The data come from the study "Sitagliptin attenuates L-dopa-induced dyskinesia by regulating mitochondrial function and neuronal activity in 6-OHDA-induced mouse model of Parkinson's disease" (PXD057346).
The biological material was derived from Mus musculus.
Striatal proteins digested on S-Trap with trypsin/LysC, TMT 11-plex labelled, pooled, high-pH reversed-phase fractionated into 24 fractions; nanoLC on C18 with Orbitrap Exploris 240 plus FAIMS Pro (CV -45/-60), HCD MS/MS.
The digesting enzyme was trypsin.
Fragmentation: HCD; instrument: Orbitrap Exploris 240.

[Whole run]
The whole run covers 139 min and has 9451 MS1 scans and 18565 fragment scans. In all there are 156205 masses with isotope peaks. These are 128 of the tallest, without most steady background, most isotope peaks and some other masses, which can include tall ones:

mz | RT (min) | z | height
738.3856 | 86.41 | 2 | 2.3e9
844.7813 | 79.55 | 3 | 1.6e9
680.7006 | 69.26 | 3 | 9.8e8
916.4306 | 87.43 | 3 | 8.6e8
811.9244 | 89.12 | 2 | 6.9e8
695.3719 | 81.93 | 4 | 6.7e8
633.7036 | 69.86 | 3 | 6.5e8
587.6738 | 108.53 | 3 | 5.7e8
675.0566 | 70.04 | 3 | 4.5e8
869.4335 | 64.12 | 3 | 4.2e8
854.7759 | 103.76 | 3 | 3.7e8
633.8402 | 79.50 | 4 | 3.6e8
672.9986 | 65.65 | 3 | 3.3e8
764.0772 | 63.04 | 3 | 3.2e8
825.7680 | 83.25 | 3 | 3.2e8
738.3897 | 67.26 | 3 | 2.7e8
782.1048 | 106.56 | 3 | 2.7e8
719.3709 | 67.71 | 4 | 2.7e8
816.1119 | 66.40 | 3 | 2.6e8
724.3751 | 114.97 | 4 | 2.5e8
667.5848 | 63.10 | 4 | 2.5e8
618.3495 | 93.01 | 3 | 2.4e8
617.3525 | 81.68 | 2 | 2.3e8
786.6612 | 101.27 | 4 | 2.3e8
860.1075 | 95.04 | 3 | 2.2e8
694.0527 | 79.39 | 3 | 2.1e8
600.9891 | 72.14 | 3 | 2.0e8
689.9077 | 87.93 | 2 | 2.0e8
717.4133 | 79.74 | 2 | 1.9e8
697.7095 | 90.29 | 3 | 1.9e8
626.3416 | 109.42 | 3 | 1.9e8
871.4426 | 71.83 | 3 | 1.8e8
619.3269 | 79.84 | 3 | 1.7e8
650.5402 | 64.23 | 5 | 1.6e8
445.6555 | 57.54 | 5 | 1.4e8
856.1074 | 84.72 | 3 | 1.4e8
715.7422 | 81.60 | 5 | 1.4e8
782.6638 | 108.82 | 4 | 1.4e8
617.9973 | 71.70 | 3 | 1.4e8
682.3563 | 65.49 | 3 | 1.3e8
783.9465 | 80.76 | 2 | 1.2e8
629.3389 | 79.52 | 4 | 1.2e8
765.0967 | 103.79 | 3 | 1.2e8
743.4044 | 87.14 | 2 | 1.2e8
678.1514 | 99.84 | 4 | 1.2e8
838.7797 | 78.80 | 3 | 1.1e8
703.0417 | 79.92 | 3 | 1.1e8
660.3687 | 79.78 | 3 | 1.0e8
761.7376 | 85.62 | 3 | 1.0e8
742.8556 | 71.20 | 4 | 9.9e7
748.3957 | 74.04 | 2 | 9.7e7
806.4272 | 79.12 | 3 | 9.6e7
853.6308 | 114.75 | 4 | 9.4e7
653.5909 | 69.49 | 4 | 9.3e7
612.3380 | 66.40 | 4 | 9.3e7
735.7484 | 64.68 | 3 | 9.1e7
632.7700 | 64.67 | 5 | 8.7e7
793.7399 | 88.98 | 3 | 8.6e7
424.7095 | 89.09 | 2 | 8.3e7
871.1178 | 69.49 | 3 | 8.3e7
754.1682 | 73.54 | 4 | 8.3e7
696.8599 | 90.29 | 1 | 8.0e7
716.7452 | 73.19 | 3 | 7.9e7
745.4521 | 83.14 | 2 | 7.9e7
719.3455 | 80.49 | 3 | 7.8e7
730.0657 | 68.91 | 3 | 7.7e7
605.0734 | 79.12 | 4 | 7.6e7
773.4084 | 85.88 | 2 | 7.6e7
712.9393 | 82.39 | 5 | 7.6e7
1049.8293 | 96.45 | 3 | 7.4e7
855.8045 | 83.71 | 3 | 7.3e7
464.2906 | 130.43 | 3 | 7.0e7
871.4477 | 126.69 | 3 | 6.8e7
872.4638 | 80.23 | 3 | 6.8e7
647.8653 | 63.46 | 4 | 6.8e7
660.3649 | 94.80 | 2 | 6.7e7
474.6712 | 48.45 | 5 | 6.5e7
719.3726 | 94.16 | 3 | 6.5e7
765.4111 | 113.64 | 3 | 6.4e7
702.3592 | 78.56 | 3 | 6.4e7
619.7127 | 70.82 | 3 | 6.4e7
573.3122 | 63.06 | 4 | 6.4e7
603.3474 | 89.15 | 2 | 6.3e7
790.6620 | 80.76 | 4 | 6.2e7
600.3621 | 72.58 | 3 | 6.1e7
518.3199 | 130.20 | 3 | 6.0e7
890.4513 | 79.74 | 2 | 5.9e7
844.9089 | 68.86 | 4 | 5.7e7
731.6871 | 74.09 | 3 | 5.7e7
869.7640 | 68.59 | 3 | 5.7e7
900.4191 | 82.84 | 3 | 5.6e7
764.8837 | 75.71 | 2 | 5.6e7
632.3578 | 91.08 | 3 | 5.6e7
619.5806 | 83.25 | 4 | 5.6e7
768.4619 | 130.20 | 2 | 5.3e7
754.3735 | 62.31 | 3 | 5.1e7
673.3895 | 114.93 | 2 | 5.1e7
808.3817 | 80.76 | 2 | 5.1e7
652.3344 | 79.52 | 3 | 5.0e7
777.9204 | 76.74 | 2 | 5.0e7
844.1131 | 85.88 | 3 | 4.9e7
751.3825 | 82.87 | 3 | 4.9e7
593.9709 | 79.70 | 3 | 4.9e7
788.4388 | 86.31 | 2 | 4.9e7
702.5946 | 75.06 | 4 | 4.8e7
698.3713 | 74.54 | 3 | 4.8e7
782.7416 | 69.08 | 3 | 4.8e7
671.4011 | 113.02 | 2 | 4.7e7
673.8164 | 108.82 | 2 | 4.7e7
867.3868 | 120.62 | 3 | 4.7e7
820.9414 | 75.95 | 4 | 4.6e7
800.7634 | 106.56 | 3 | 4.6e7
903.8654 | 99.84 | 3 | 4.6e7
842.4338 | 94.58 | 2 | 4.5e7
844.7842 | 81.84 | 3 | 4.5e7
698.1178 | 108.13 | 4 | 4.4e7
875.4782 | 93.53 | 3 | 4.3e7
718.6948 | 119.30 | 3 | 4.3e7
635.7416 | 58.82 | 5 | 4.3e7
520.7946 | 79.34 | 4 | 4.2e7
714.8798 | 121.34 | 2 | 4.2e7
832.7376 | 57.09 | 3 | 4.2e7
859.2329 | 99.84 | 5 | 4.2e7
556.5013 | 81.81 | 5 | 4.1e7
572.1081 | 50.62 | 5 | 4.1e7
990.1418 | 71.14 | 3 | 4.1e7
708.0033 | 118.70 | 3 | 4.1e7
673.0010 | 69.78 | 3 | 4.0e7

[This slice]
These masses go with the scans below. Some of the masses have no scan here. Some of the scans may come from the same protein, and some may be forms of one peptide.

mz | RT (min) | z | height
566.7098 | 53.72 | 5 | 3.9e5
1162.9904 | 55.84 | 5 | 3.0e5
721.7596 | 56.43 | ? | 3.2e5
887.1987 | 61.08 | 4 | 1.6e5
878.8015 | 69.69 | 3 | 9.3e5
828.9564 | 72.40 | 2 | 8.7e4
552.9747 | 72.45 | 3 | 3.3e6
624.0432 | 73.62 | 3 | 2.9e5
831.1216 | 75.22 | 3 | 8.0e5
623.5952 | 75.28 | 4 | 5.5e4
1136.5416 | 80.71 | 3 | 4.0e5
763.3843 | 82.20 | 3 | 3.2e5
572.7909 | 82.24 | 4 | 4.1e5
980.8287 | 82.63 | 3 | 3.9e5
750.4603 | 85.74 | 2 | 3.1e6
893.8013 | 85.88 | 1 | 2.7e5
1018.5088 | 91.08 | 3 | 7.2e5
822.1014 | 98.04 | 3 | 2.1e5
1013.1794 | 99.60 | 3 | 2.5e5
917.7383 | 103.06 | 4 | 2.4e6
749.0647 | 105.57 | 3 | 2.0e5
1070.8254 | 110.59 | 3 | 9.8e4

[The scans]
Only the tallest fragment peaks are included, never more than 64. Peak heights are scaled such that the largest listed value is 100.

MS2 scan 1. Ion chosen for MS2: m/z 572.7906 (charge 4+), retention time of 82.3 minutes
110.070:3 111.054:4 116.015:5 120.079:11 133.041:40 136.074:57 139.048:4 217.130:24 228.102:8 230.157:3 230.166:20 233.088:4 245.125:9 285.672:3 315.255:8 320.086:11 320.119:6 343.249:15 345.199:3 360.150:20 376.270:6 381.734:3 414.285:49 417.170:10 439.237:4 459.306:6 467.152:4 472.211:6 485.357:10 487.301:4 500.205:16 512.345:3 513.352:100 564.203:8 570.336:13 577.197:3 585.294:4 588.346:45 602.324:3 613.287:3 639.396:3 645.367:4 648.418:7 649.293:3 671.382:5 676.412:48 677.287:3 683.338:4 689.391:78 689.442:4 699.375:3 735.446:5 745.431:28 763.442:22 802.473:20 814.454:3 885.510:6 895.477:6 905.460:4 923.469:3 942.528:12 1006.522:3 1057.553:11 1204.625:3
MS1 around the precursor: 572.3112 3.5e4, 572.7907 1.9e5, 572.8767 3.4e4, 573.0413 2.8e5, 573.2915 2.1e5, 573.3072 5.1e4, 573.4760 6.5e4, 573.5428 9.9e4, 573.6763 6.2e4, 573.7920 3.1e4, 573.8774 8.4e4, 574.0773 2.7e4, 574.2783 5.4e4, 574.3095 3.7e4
Putative IDs:
1) [+229.1629]-IAVYSC[+57.0215]PFDGM[+15.9949]ITET[-18.0106]K[+229.1629], highly likely
Source protein: T-complex protein 1 subunit theta (Cct8, P42932)
Peak annotations:
120.079 imm. F
133.041 imm. C(cam)
136.074 imm. Y
217.130 PF-CO internal
230.157 y2++
230.166 intact tag
245.125 PF internal
285.672 y3-H2O++
315.255 a1
320.086 DGM[+15.9949] internal
320.119 FDG internal
343.249 b1
345.199 y4++
360.150 PFD internal
376.270 y1
414.285 b2
417.170 PFDG internal
459.306 y2
467.152 FDGM[+15.9949] internal
485.357 a3
513.352 b3
564.203 PFDGM[+15.9949] internal
570.336 y3-H2O
588.346 y3
648.418 a4
671.382 y4-H2O
676.412 b4
677.287 PFDGM[+15.9949]I internal
683.338 y10++
689.391 y4
735.446 a5
745.431 b5-H2O
763.442 b5
802.473 y5
885.510 y6-CH4SO
895.477 a6
905.460 b6-H2O
923.469 b6
942.528 y7-CH4SO
1006.522 y7
1057.553 y8-CH4SO
1204.625 y9-CH4SO

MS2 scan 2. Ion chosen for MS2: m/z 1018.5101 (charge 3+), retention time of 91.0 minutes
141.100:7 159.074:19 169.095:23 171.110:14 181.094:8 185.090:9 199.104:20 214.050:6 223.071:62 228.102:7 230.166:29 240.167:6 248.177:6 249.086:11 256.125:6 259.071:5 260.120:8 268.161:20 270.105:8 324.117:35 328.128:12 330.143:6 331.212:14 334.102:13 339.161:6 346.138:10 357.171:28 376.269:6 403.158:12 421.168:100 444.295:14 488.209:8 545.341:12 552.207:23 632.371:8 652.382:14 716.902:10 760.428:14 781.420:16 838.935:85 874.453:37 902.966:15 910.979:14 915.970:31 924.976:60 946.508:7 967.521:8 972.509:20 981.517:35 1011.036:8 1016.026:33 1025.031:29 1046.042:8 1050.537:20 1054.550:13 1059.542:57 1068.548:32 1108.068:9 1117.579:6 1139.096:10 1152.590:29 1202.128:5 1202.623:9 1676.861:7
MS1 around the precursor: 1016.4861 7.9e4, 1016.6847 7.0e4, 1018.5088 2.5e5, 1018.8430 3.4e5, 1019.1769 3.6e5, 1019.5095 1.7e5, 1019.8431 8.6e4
Putative IDs:
1) [+229.1629]-TITSQWK[+229.1629]EEDATLSSPAVVMPTM[+15.9949]G, almost certain
Source protein: Methylmalonate-semialdehyde/malonate-semialdehyde dehydrogenase [acylating], mitochondrial (Aldh6a1, Q9EQ20)
Peak annotations:
141.100 PA-CO internal
159.074 y2-CH4SO
169.095 PA internal
171.110 AV internal
181.094 PT-H2O internal
185.090 SP internal
199.104 PT internal
223.071 y2
230.166 intact tag
249.086 TM[+15.9949] internal
256.125 SPA internal
260.120 y3-CH4SO
268.161 PAV internal
324.117 y3
328.128 PTM[+15.9949]-H2O internal
330.143 MPT internal
331.212 b1
346.138 PTM[+15.9949] internal
357.171 y4-CH4SO
403.158 y4-H2O
421.168 y4
444.295 b2
488.209 y5-CH4SO
545.341 b3
552.207 y5
632.371 b4
652.382 b7++
716.902 b8++
760.428 b5
781.420 b9++
838.935 b10++
874.453 b11++
915.970 b12-H2O++
924.976 b12++
946.508 b6
972.509 b13-H2O++
981.517 b13++
1016.026 b14-H2O++
1025.031 b14++
1059.542 b15-H2O++
1068.548 b15++
1108.068 b16-H2O++
1152.590 b17++
1202.128 b18++
1202.623 b18++ isotope
1676.861 b10

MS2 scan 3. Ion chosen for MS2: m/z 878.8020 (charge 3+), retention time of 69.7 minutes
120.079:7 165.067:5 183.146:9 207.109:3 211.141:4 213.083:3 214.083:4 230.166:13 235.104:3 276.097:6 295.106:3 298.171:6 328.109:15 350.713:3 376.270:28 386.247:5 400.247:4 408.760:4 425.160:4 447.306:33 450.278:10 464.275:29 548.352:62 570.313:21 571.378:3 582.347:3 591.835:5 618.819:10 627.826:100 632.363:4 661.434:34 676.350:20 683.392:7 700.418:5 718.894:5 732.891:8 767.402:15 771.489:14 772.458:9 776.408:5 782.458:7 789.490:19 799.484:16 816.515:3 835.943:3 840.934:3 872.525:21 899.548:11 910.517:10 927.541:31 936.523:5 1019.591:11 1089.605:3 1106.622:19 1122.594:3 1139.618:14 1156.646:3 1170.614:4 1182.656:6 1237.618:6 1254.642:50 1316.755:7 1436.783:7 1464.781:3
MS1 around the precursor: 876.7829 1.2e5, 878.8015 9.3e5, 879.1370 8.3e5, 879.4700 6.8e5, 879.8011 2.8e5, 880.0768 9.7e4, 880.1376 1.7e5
Putative IDs:
1) [+229.1629]-RNVTVQPDDPISFM[+15.9949]QLTAK[+229.1629], almost certain
Source protein: Coatomer subunit beta (Copb1, Q9JIF7)
Peak annotations:
120.079 imm. F
183.146 PI-CO internal
207.109 SF-CO internal
211.141 PI internal
213.083 PD internal
230.166 intact tag
235.104 SF internal
276.097 M[+15.9949]Q internal
295.106 FM[+15.9949] internal
298.171 PIS internal
328.109 PDD internal
350.713 b4++
376.270 y1
386.247 y5-H2O++
400.247 b5++
425.160 PDDP internal
447.306 y2
464.275 b6++
548.352 y3
570.313 b8++
571.378 a3
582.347 b3-NH3
618.819 b9-H2O++
627.826 b9++
661.434 y4
676.350 b10++
683.392 b4-NH3
700.418 b4
732.891 b11++
767.402 b12-H2O++
771.489 a5
772.458 y5-NH3
776.408 b12++
782.458 b5-NH3
789.490 y5
799.484 b5
840.934 b13-H2O++
872.525 y6-CH4SO
899.548 a6
910.517 b6-NH3
927.541 b6
936.523 y6
1019.591 y7-CH4SO
1106.622 y8-CH4SO
1122.594 b8-NH3
1139.618 b8
1170.614 y8
1237.618 b9-NH3
1254.642 b9
1316.755 y10-CH4SO
1436.783 a11
1464.781 b11

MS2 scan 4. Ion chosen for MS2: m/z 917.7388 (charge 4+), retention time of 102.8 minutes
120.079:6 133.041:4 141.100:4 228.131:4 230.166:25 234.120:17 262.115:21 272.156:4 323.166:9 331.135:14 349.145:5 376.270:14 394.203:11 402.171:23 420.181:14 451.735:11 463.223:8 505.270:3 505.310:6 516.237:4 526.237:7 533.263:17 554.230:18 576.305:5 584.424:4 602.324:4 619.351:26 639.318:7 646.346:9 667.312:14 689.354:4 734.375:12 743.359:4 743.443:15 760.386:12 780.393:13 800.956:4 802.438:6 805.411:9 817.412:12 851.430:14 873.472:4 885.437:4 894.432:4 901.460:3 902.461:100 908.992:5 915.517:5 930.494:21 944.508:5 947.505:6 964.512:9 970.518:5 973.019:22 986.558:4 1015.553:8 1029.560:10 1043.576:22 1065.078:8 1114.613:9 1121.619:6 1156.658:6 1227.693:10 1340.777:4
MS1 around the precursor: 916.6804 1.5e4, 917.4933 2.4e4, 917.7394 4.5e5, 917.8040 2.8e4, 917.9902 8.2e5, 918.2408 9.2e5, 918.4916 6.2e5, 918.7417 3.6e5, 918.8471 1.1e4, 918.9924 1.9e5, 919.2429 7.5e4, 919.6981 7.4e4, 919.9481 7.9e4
Putative IDs:
1) NFSAIINPPQAC[+57.0215]ILAIGASEDK[+229.1629]LIPADNEK[+229.1629], almost certain
Source protein: Dihydrolipoyllysine-residue acetyltransferase component of pyruvate dehydrogenase complex, mitochondrial (Dlat, Q8BMF4)
Peak annotations:
120.079 imm. F
133.041 imm. C(cam)
228.131 IN internal
230.166 intact tag
234.120 a2
262.115 b2
272.156 SAI internal
323.166 PPQ internal
331.135 b3-H2O
349.145 b3
376.270 y1
394.203 y5-H2O++
402.171 b4-H2O
420.181 b4
451.735 y6++
505.270 a5
505.310 y2
516.237 b5-NH3
533.263 b5
554.230 PPQAC[+57.0215] internal
584.424 K[+229.1629]LI internal
602.324 y3-NH3
619.351 y3
646.346 b6
667.312 PPQAC[+57.0215]I internal
689.354 SEDK[+229.1629] internal
734.375 y4
743.359 b7-NH3
743.443 y9++
760.386 b7
800.956 y10++
805.411 y5
885.437 y6-NH3
902.461 y6
908.992 y12++
944.508 y13++
964.512 y14-NH3++
973.019 y14++
1015.553 y7
1029.560 y15++
1065.078 y16++
1121.619 y17++

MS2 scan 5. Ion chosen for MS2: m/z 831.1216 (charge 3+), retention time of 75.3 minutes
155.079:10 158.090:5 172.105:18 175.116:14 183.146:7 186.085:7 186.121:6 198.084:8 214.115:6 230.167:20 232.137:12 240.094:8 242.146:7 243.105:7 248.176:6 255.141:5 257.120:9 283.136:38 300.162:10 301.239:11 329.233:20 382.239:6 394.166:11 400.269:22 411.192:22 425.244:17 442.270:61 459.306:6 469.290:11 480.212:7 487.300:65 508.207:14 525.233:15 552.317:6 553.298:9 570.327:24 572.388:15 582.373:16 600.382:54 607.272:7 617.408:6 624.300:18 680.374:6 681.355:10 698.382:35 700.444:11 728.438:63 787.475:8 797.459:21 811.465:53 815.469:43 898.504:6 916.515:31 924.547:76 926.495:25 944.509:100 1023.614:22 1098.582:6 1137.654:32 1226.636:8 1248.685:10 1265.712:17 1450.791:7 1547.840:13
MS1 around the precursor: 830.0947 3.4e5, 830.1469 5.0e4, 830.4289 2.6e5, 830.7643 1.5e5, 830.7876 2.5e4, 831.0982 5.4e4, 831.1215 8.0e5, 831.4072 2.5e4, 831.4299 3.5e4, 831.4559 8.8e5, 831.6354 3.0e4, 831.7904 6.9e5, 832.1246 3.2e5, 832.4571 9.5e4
Putative IDs:
1) [+229.1629]-VASIQSEPGQQNVLLQQPLGR, almost certain
Source protein: Protein unc-80 homolog (Unc80, Q8BLN6)
Peak annotations:
155.079 PG internal
158.090 y1-NH3
175.116 y1
186.085 GQ internal
186.121 NV-CO internal
214.115 NV internal
230.167 intact tag
232.137 y2
242.146 IQ internal
243.105 QN internal
257.120 QQ internal
283.136 PGQ internal
301.239 a1
329.233 b1
400.269 b2
411.192 PGQQ internal
425.244 y4-NH3
442.270 y4
459.306 a3
469.290 b3-H2O
487.300 b3
525.233 PGQQN internal
553.298 y5-NH3
570.327 y5
572.388 a4
582.373 b4-H2O
600.382 b4
624.300 PGQQNV internal
681.355 y6-NH3
698.382 y6
700.444 a5
728.438 b5
787.475 a6
797.459 b6-H2O
811.465 y7
815.469 b6
916.515 a7
924.547 y8
926.495 b7-H2O
944.509 b7
1023.614 y9
1098.582 b9
1137.654 y10
1226.636 b10
1248.685 y11-NH3
1265.712 y11
1450.791 y13
1547.840 y14

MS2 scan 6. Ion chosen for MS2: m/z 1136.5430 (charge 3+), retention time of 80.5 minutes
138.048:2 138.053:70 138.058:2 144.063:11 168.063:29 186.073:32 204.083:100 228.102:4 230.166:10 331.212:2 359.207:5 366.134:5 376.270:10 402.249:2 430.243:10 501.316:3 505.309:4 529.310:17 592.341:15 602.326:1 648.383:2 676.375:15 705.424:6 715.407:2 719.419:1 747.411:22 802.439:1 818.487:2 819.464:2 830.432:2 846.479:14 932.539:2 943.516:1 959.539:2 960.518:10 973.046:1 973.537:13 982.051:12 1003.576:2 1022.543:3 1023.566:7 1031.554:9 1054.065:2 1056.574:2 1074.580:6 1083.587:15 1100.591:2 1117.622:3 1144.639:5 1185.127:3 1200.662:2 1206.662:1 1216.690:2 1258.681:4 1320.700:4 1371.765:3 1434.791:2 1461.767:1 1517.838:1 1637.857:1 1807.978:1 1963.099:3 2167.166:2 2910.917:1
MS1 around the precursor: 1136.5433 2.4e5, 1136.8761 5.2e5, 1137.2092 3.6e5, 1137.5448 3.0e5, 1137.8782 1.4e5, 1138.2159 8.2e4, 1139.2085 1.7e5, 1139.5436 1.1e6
Putative IDs:
1) [+229.1629]-EAVFAVNALNISEK[+229.1629], glycosylated (about 1444 Da of glycan, composition uncertain), highly likely
Source protein: Semaphorin-4D (Sema4d, O09126)
Peak annotations:
138.053 HexNAc fragment
144.063 HexNAc fragment
168.063 HexNAc-2H2O
186.073 HexNAc-H2O
204.083 HexNAc
230.166 intact tag
331.212 a1
359.207 b1
366.134 HexHexNAc
376.270 y1
402.249 a2
430.243 b2
501.316 a3
505.309 y2
529.310 b3
592.341 y3
648.383 a4
676.375 b4
705.424 y4
719.419 a5
747.411 b5
802.439 y5-NH3
818.487 a6
819.464 y5
846.479 b6
960.518 b7
982.051 Y0++
1031.554 b8
1083.587 Y1++
1117.622 y8
1144.639 b9
1185.127 Y2++
1216.690 y9
1258.681 b10
1371.765 b11
1434.791 y11
1963.099 Y0

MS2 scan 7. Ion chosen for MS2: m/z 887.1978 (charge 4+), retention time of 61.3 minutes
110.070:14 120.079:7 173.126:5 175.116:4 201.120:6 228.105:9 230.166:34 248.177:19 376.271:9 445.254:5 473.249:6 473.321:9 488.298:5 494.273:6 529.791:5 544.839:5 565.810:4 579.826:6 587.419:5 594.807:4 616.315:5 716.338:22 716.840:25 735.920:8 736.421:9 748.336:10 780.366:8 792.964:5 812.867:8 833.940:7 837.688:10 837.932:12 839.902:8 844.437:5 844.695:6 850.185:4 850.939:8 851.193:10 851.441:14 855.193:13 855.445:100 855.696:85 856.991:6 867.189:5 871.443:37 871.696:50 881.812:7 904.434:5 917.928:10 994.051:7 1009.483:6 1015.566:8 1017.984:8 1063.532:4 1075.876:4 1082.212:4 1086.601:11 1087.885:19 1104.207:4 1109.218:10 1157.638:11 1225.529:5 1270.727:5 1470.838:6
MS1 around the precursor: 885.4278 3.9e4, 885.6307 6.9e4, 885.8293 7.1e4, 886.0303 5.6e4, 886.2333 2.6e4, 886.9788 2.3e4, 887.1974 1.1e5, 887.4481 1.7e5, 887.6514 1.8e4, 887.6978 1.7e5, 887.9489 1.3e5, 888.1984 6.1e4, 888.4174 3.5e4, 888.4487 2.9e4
Putative IDs:
1) [+229.1629]-NEM[+15.9949]NC[+57.0215]K[+229.1629]EDQFQLSLLAAM[+15.9949]GNTQRK[+229.1629], about even
Source protein: Coatomer subunit beta (Copb1, Q9JIF7), if the peptide is right
Peak annotations:
120.079 imm. F
376.271 y1
445.254 a2
473.249 b2
748.336 b8++

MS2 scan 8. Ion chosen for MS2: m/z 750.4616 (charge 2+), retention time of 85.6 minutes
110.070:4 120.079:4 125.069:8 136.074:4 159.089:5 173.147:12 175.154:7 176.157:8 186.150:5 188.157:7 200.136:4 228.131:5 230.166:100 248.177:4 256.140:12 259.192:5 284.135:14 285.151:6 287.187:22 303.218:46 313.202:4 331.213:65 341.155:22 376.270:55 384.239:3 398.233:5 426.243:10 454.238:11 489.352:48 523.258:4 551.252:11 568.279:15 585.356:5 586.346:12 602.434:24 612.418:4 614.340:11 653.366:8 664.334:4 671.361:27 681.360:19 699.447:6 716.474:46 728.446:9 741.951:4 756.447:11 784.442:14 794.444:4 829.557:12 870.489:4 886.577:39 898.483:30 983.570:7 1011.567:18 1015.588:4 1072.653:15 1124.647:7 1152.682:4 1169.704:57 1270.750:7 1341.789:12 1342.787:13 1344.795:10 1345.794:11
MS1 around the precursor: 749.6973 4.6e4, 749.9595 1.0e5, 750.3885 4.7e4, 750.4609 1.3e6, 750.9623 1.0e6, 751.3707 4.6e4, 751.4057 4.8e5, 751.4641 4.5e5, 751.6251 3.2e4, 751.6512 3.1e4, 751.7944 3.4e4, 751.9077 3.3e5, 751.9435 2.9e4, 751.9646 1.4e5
Putative IDs:
1) [+229.1629]-TPWGINIIK[+229.1629], almost certain
Source protein: Rho GTPase-activating protein 23 (Arhgap23, Q69ZH9)
Peak annotations:
159.089 imm. W
200.136 IN-CO internal
228.131 IN internal
230.166 intact tag
256.140 PW-CO internal
284.135 PW internal
285.151 GIN internal
303.218 a1
331.213 b1
341.155 PWG internal
376.270 y1
398.233 GINI internal
454.238 PWGI internal
489.352 y2
568.279 PWGIN internal
585.356 y8++
586.346 a3
602.434 y3
614.340 b3
671.361 b4
681.360 PWGINI internal
699.447 y4-NH3
716.474 y4
741.951 precursor-NH3++
756.447 a5
784.442 b5
829.557 y5
870.489 a6
886.577 y6
898.483 b6
983.570 a7
1011.567 b7
1072.653 y7
1124.647 b8
1152.682 y8-NH3
1169.704 y8

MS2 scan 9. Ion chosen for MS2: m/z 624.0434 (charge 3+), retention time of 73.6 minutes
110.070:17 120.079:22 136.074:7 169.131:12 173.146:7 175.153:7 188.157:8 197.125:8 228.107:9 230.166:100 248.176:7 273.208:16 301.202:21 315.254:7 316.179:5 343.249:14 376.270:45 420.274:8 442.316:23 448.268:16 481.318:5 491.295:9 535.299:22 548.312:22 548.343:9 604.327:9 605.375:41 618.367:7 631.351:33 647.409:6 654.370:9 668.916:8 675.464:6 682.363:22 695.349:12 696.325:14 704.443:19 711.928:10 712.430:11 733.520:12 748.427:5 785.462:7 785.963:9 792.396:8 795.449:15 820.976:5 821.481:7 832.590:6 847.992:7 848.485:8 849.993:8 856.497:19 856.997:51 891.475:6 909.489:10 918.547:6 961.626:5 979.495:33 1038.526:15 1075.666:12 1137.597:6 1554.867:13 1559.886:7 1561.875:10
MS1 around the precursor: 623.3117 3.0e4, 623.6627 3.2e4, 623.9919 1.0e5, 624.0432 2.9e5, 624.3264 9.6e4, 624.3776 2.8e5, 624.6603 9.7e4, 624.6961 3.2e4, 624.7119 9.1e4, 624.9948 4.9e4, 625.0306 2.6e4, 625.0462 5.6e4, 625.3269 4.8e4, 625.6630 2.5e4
Putative IDs:
1) [+229.1629]-AFSFLNEVK[+229.1629]K[+229.1629], almost certain
Source protein: Vesicle-associated membrane protein 7 (Vamp7, P70280)
Peak annotations:
120.079 imm. F
230.166 intact tag
273.208 a1
301.202 b1
376.270 y1
420.274 a2
448.268 b2
481.318 y4++
535.299 b3
618.367 precursor-NH3+++
654.370 a4
682.363 b4
711.928 y8++
712.430 y8++ isotope
733.520 y2
785.462 y9++
785.963 y9++ isotope
795.449 b5
832.590 y3
891.475 b6-H2O
909.489 b6
961.626 y4
1038.526 b7
1075.666 y5
1137.597 b8

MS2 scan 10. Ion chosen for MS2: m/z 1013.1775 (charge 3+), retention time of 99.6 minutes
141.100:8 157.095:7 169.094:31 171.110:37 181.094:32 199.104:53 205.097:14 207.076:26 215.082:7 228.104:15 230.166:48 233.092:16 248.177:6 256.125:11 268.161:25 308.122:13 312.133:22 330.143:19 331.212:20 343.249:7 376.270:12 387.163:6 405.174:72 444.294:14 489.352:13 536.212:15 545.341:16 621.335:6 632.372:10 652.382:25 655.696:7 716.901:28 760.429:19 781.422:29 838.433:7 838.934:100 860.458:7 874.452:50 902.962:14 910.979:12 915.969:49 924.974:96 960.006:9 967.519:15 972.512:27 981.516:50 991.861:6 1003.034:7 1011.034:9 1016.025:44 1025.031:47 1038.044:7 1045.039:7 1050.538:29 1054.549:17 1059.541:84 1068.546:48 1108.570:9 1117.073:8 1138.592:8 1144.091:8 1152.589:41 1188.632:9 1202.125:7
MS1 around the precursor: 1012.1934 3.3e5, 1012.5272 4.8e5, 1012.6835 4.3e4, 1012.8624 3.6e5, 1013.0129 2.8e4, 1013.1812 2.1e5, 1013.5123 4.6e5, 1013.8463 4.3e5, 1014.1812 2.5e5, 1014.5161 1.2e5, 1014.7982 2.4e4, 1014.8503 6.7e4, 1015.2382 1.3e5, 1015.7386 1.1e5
Compared with scan 2, the neutral mass is about 16.00 Da lighter. Shared peaks include scan 2's b10++, b11++, b12++, b13++, b14++, b15++, b17++ and b18++. Moved by the same mass: that scan's y2 to 207.076, y3 to 308.122, y4 to 405.174, y5 to 536.212.
Putative IDs:
1) [+229.1629]-TITSQWK[+229.1629]EEDATLSSPAVVMPTMG, almost certain
Source protein: Methylmalonate-semialdehyde/malonate-semialdehyde dehydrogenase [acylating], mitochondrial (Aldh6a1, Q9EQ20)
Peak annotations:
141.100 PA-CO internal
169.094 PA internal
171.110 AV internal
181.094 PT-H2O internal
199.104 PT internal
205.097 TM-CO internal
207.076 y2
215.082 TM-H2O internal
230.166 intact tag
233.092 TM internal
256.125 SPA internal
268.161 PAV internal
308.122 y3
312.133 MPT-H2O internal
330.143 MPT internal
331.212 b1
387.163 y4-H2O
405.174 y4
444.294 b2
536.212 y5
545.341 b3
632.372 b4
652.382 b7++
716.901 b8++
760.429 b5
781.422 b9++
838.934 b10++
874.452 b11++
915.969 b12-H2O++
924.974 b12++
972.512 b13-H2O++
981.516 b13++
1016.025 b14-H2O++
1025.031 b14++
1059.541 b15-H2O++
1068.546 b15++
1117.073 b16++
1152.589 b17++
1202.125 b18++

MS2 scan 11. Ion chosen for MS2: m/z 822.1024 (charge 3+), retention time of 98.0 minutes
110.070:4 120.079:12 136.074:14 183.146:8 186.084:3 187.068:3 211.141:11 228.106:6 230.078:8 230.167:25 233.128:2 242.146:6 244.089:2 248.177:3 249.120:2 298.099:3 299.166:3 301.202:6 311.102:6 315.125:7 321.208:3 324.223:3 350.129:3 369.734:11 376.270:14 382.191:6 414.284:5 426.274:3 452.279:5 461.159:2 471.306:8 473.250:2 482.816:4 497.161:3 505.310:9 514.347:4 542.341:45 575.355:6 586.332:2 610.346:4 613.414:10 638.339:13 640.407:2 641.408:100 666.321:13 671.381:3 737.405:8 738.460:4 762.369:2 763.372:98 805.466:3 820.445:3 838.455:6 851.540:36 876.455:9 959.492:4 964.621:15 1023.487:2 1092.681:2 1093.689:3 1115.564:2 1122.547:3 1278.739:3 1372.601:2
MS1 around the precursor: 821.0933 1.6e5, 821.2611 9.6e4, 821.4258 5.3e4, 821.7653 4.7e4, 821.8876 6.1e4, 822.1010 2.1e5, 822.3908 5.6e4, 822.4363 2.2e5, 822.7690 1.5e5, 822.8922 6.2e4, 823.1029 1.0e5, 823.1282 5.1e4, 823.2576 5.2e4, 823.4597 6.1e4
Putative IDs: unidentified

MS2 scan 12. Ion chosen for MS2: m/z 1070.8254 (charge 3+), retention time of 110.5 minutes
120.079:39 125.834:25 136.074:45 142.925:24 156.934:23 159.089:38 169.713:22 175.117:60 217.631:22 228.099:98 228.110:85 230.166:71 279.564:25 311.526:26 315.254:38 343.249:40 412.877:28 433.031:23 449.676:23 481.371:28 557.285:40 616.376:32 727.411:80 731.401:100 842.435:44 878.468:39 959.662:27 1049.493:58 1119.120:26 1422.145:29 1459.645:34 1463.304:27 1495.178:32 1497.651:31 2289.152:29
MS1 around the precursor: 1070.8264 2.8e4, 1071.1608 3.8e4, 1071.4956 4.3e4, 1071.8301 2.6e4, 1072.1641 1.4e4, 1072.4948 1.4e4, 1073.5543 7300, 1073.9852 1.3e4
Putative IDs:
1) [+229.1629]-LTTADFC[+57.0215]EYLFQAEDRDDM[+15.9949]LGWIR, about even
Source protein: Rho GTPase-activating protein 23 (Arhgap23, Q69ZH9), if the peptide is right
Peak annotations:
120.079 imm. F
136.074 imm. Y
159.089 imm. W
175.117 y1
230.166 intact tag
315.254 a1
343.249 b1
616.376 b4
727.411 y6-CH4SO
731.401 b5
842.435 y7-CH4SO
878.468 b6
1049.493 precursor-CH4SO+++

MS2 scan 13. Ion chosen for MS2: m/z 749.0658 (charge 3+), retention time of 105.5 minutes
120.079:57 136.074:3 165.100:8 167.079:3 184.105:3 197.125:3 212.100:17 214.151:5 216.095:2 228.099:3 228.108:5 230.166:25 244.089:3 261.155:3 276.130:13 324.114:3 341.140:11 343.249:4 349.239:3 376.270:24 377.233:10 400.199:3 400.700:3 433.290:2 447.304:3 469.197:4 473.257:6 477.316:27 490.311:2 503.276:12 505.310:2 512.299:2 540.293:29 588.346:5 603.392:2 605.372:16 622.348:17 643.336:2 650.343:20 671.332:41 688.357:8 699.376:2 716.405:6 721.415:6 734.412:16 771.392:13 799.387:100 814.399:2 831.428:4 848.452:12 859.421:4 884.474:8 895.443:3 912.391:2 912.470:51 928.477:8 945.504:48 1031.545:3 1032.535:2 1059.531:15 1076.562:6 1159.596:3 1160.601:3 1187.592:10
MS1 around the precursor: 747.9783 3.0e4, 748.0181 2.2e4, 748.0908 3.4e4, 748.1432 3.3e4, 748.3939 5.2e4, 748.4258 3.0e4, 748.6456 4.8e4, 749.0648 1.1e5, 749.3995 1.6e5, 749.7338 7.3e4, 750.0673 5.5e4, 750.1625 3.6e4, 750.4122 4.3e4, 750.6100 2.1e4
Putative IDs:
1) [+229.1629]-FYMQIFQLPNEQTK[+229.1629], almost certain
Source protein: 1-phosphatidylinositol 3-phosphate 5-kinase (Pikfyve, Q9Z1T6)
Peak annotations:
120.079 imm. F
136.074 imm. Y
184.105 PN-CO internal
212.100 PN internal
216.095 NE-CO internal
230.166 intact tag
244.089 NE internal
261.155 IF internal
276.130 FQ internal
341.140 PNE internal
349.239 a1
376.270 y1
377.233 b1
469.197 PNEQ internal
473.257 y6++
477.316 y2
512.299 a2
540.293 b2
588.346 y3-NH3
605.372 y3
643.336 a3
671.332 b3
716.405 y4-H2O
734.412 y4
771.392 a4
799.387 b4
831.428 y5-NH3
848.452 y5
884.474 a5
895.443 b5-NH3
912.470 b5
928.477 y6-NH3
945.504 y6
1031.545 a6
1059.531 b6
1159.596 a7
1160.601 a7 isotope
1187.592 b7

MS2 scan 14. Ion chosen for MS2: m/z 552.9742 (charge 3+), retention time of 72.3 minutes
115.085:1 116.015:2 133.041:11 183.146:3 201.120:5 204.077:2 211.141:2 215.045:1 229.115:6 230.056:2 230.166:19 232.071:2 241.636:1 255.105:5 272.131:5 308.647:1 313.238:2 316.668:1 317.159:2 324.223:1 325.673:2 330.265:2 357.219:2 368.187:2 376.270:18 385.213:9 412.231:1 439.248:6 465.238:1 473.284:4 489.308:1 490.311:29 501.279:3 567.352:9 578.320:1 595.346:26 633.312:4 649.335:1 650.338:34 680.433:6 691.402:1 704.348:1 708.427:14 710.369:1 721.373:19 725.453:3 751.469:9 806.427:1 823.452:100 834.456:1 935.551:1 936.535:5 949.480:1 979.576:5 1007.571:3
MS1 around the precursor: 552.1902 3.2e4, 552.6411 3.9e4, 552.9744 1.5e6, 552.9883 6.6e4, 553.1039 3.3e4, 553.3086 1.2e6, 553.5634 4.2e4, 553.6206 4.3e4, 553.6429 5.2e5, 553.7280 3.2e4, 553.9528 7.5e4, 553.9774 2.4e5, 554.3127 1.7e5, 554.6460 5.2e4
Putative IDs:
1) DRLPLLDIAC[+57.0215]NK[+229.1629], almost certain
Source protein: Phytanoyl-CoA hydroxylase-interacting protein (Phyhip, Q8K0S0)
Peak annotations:
133.041 imm. C(cam)
183.146 LP-CO internal
201.120 LD-CO internal
204.077 AC[+57.0215]-CO internal
211.141 LP internal
229.115 LD internal
230.166 intact tag
232.071 AC[+57.0215] internal
241.636 b4++
255.105 b2-NH3
272.131 b2
317.159 y3-NH3++
324.223 LPL internal
325.673 y3++
357.219 a3
368.187 b3-NH3
376.270 y1
385.213 b3
412.231 b7++
439.248 PLLD internal
465.238 b4-NH3
473.284 y2-NH3
490.311 y2
567.352 a5
578.320 b5-NH3
595.346 b5
633.312 y3-NH3
650.338 y3
680.433 a6
691.402 b6-NH3
704.348 y4-NH3
708.427 b6
721.373 y4
806.427 b7-NH3
823.452 b7
834.456 y5
936.535 b8
949.480 y6
979.576 a9
1007.571 b9

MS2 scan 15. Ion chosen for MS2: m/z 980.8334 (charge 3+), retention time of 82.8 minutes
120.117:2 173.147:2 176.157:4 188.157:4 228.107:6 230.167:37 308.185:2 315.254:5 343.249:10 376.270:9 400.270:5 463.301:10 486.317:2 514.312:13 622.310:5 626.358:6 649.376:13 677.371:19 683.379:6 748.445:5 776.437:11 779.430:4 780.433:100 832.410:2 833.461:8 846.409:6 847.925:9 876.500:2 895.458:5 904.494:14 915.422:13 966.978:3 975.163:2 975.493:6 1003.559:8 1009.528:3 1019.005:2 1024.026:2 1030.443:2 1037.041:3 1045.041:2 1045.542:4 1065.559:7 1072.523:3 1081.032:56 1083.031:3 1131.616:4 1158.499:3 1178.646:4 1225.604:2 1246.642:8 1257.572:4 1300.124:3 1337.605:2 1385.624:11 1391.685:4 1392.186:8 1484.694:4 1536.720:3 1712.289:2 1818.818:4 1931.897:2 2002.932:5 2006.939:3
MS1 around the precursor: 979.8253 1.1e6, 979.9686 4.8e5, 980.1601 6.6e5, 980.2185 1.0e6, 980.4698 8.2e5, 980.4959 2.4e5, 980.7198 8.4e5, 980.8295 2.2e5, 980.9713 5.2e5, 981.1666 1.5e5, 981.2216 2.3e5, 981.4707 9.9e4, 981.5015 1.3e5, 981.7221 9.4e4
Putative IDs:
1) [+229.1629]-LGNYVGAVQDC[+57.0215]ERAIGIDPGYSK[+229.1629], almost certain
Source protein: Small glutamine-rich tetratricopeptide repeat-containing protein alpha (Sgta, Q8BJU0)
Peak annotations:
230.167 intact tag
315.254 a1
343.249 b1
376.270 y1
400.270 b2
463.301 y2
486.317 a3
514.312 b3
626.358 y3
649.376 a4
677.371 b4
683.379 y4
748.445 a5
776.437 b5
780.433 y5
833.461 b6
846.409 b13++
847.925 y13++
876.500 a7
895.458 y6
904.494 b7
966.978 b16++
975.163 precursor-NH3+++
975.493 precursor-NH3+++ isotope
1003.559 b8
1019.005 y16++
1065.559 y8
1072.523 b18-NH3++
1081.032 b18++
1083.031 y18++
1131.616 b9
1178.646 y9
1246.642 b10

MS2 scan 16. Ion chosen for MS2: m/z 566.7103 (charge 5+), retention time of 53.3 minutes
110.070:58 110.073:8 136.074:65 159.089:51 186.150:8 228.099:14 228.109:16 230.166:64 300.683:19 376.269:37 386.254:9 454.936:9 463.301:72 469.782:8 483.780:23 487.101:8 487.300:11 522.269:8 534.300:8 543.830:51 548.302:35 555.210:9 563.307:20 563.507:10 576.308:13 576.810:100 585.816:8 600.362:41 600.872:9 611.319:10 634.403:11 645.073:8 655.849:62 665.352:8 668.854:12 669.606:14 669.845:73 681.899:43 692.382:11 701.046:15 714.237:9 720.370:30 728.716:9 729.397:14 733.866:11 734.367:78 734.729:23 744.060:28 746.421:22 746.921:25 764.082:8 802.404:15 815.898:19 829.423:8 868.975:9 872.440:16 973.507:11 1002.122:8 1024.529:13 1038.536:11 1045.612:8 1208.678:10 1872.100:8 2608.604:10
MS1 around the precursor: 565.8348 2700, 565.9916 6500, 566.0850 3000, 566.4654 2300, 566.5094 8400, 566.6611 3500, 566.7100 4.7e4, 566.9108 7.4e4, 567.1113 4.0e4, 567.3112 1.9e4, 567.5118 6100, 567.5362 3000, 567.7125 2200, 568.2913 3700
Putative IDs:
1) [+229.1629]-EYSK[+229.1629]EGWEYLK[+229.1629]EHSK[+229.1629], almost certain
Source protein: MICOS complex subunit MIC13 (Micos13, Q8R404)
Peak annotations:
110.070 imm. H
136.074 imm. Y
159.089 imm. W
230.166 intact tag
300.683 y3++
376.269 y1
454.936 y7+++
463.301 y2
483.780 b4++
487.300 K[+229.1629]E internal
522.269 b2
543.830 y5++
548.302 b5++
563.307 precursor-NH3^5
563.507 precursor-NH3^5 isotope
576.810 b6++
600.362 y3
634.403 YLK[+229.1629] internal
669.845 b7++
681.899 y7++
701.046 b11+++
729.397 y4
734.367 b8++
744.060 b12+++
746.421 y8++
746.921 y8++ isotope
815.898 b9++
872.440 b10++

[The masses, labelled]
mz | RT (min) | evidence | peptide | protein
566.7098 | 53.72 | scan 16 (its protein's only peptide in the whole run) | [+229.1629]-EYSK[+229.1629]EGWEYLK[+229.1629]EHSK[+229.1629] | Micos13 (rests on one peptide)
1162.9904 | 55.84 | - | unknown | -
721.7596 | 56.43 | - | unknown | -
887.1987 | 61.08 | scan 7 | [+229.1629]-NEM[+15.9949]NC[+57.0215]K[+229.1629]EDQFQLSLLAAM[+15.9949]GNTQRK[+229.1629] (uncertain) | Copb1, if the peptide is right
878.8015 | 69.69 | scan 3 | [+229.1629]-RNVTVQPDDPISFM[+15.9949]QLTAK[+229.1629] | Copb1
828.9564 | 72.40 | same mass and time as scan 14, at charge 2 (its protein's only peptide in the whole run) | DRLPLLDIAC[+57.0215]NK[+229.1629] | Phyhip (rests on one peptide)
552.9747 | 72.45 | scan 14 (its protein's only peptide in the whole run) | DRLPLLDIAC[+57.0215]NK[+229.1629] | Phyhip (rests on one peptide)
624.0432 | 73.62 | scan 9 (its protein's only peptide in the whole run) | [+229.1629]-AFSFLNEVK[+229.1629]K[+229.1629] | Vamp7 (rests on one peptide)
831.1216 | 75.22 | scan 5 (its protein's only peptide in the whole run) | [+229.1629]-VASIQSEPGQQNVLLQQPLGR | Unc80 (rests on one peptide)
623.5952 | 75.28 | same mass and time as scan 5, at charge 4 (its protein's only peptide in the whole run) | [+229.1629]-VASIQSEPGQQNVLLQQPLGR | Unc80 (rests on one peptide)
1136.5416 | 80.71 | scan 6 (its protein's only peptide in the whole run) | [+229.1629]-EAVFAVNALNISEK[+229.1629], glycosylated (about 1444 Da of glycan, composition uncertain) | Sema4d (rests on one peptide)
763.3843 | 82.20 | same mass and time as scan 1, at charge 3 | [+229.1629]-IAVYSC[+57.0215]PFDGM[+15.9949]ITET[-18.0106]K[+229.1629] | Cct8
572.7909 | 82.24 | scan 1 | [+229.1629]-IAVYSC[+57.0215]PFDGM[+15.9949]ITET[-18.0106]K[+229.1629] | Cct8
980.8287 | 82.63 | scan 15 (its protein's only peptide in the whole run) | [+229.1629]-LGNYVGAVQDC[+57.0215]ERAIGIDPGYSK[+229.1629] | Sgta (rests on one peptide)
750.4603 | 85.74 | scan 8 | [+229.1629]-TPWGINIIK[+229.1629] | Arhgap23
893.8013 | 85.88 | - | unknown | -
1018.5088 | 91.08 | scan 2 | [+229.1629]-TITSQWK[+229.1629]EEDATLSSPAVVMPTM[+15.9949]G | Aldh6a1
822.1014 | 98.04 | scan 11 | unknown | -
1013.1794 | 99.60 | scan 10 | [+229.1629]-TITSQWK[+229.1629]EEDATLSSPAVVMPTMG | Aldh6a1
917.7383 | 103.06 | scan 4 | NFSAIINPPQAC[+57.0215]ILAIGASEDK[+229.1629]LIPADNEK[+229.1629] | Dlat
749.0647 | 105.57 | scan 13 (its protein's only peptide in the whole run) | [+229.1629]-FYMQIFQLPNEQTK[+229.1629] | Pikfyve (rests on one peptide)
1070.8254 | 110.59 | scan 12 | [+229.1629]-LTTADFC[+57.0215]EYLFQAEDRDDM[+15.9949]LGWIR (uncertain) | Arhgap23, if the peptide is right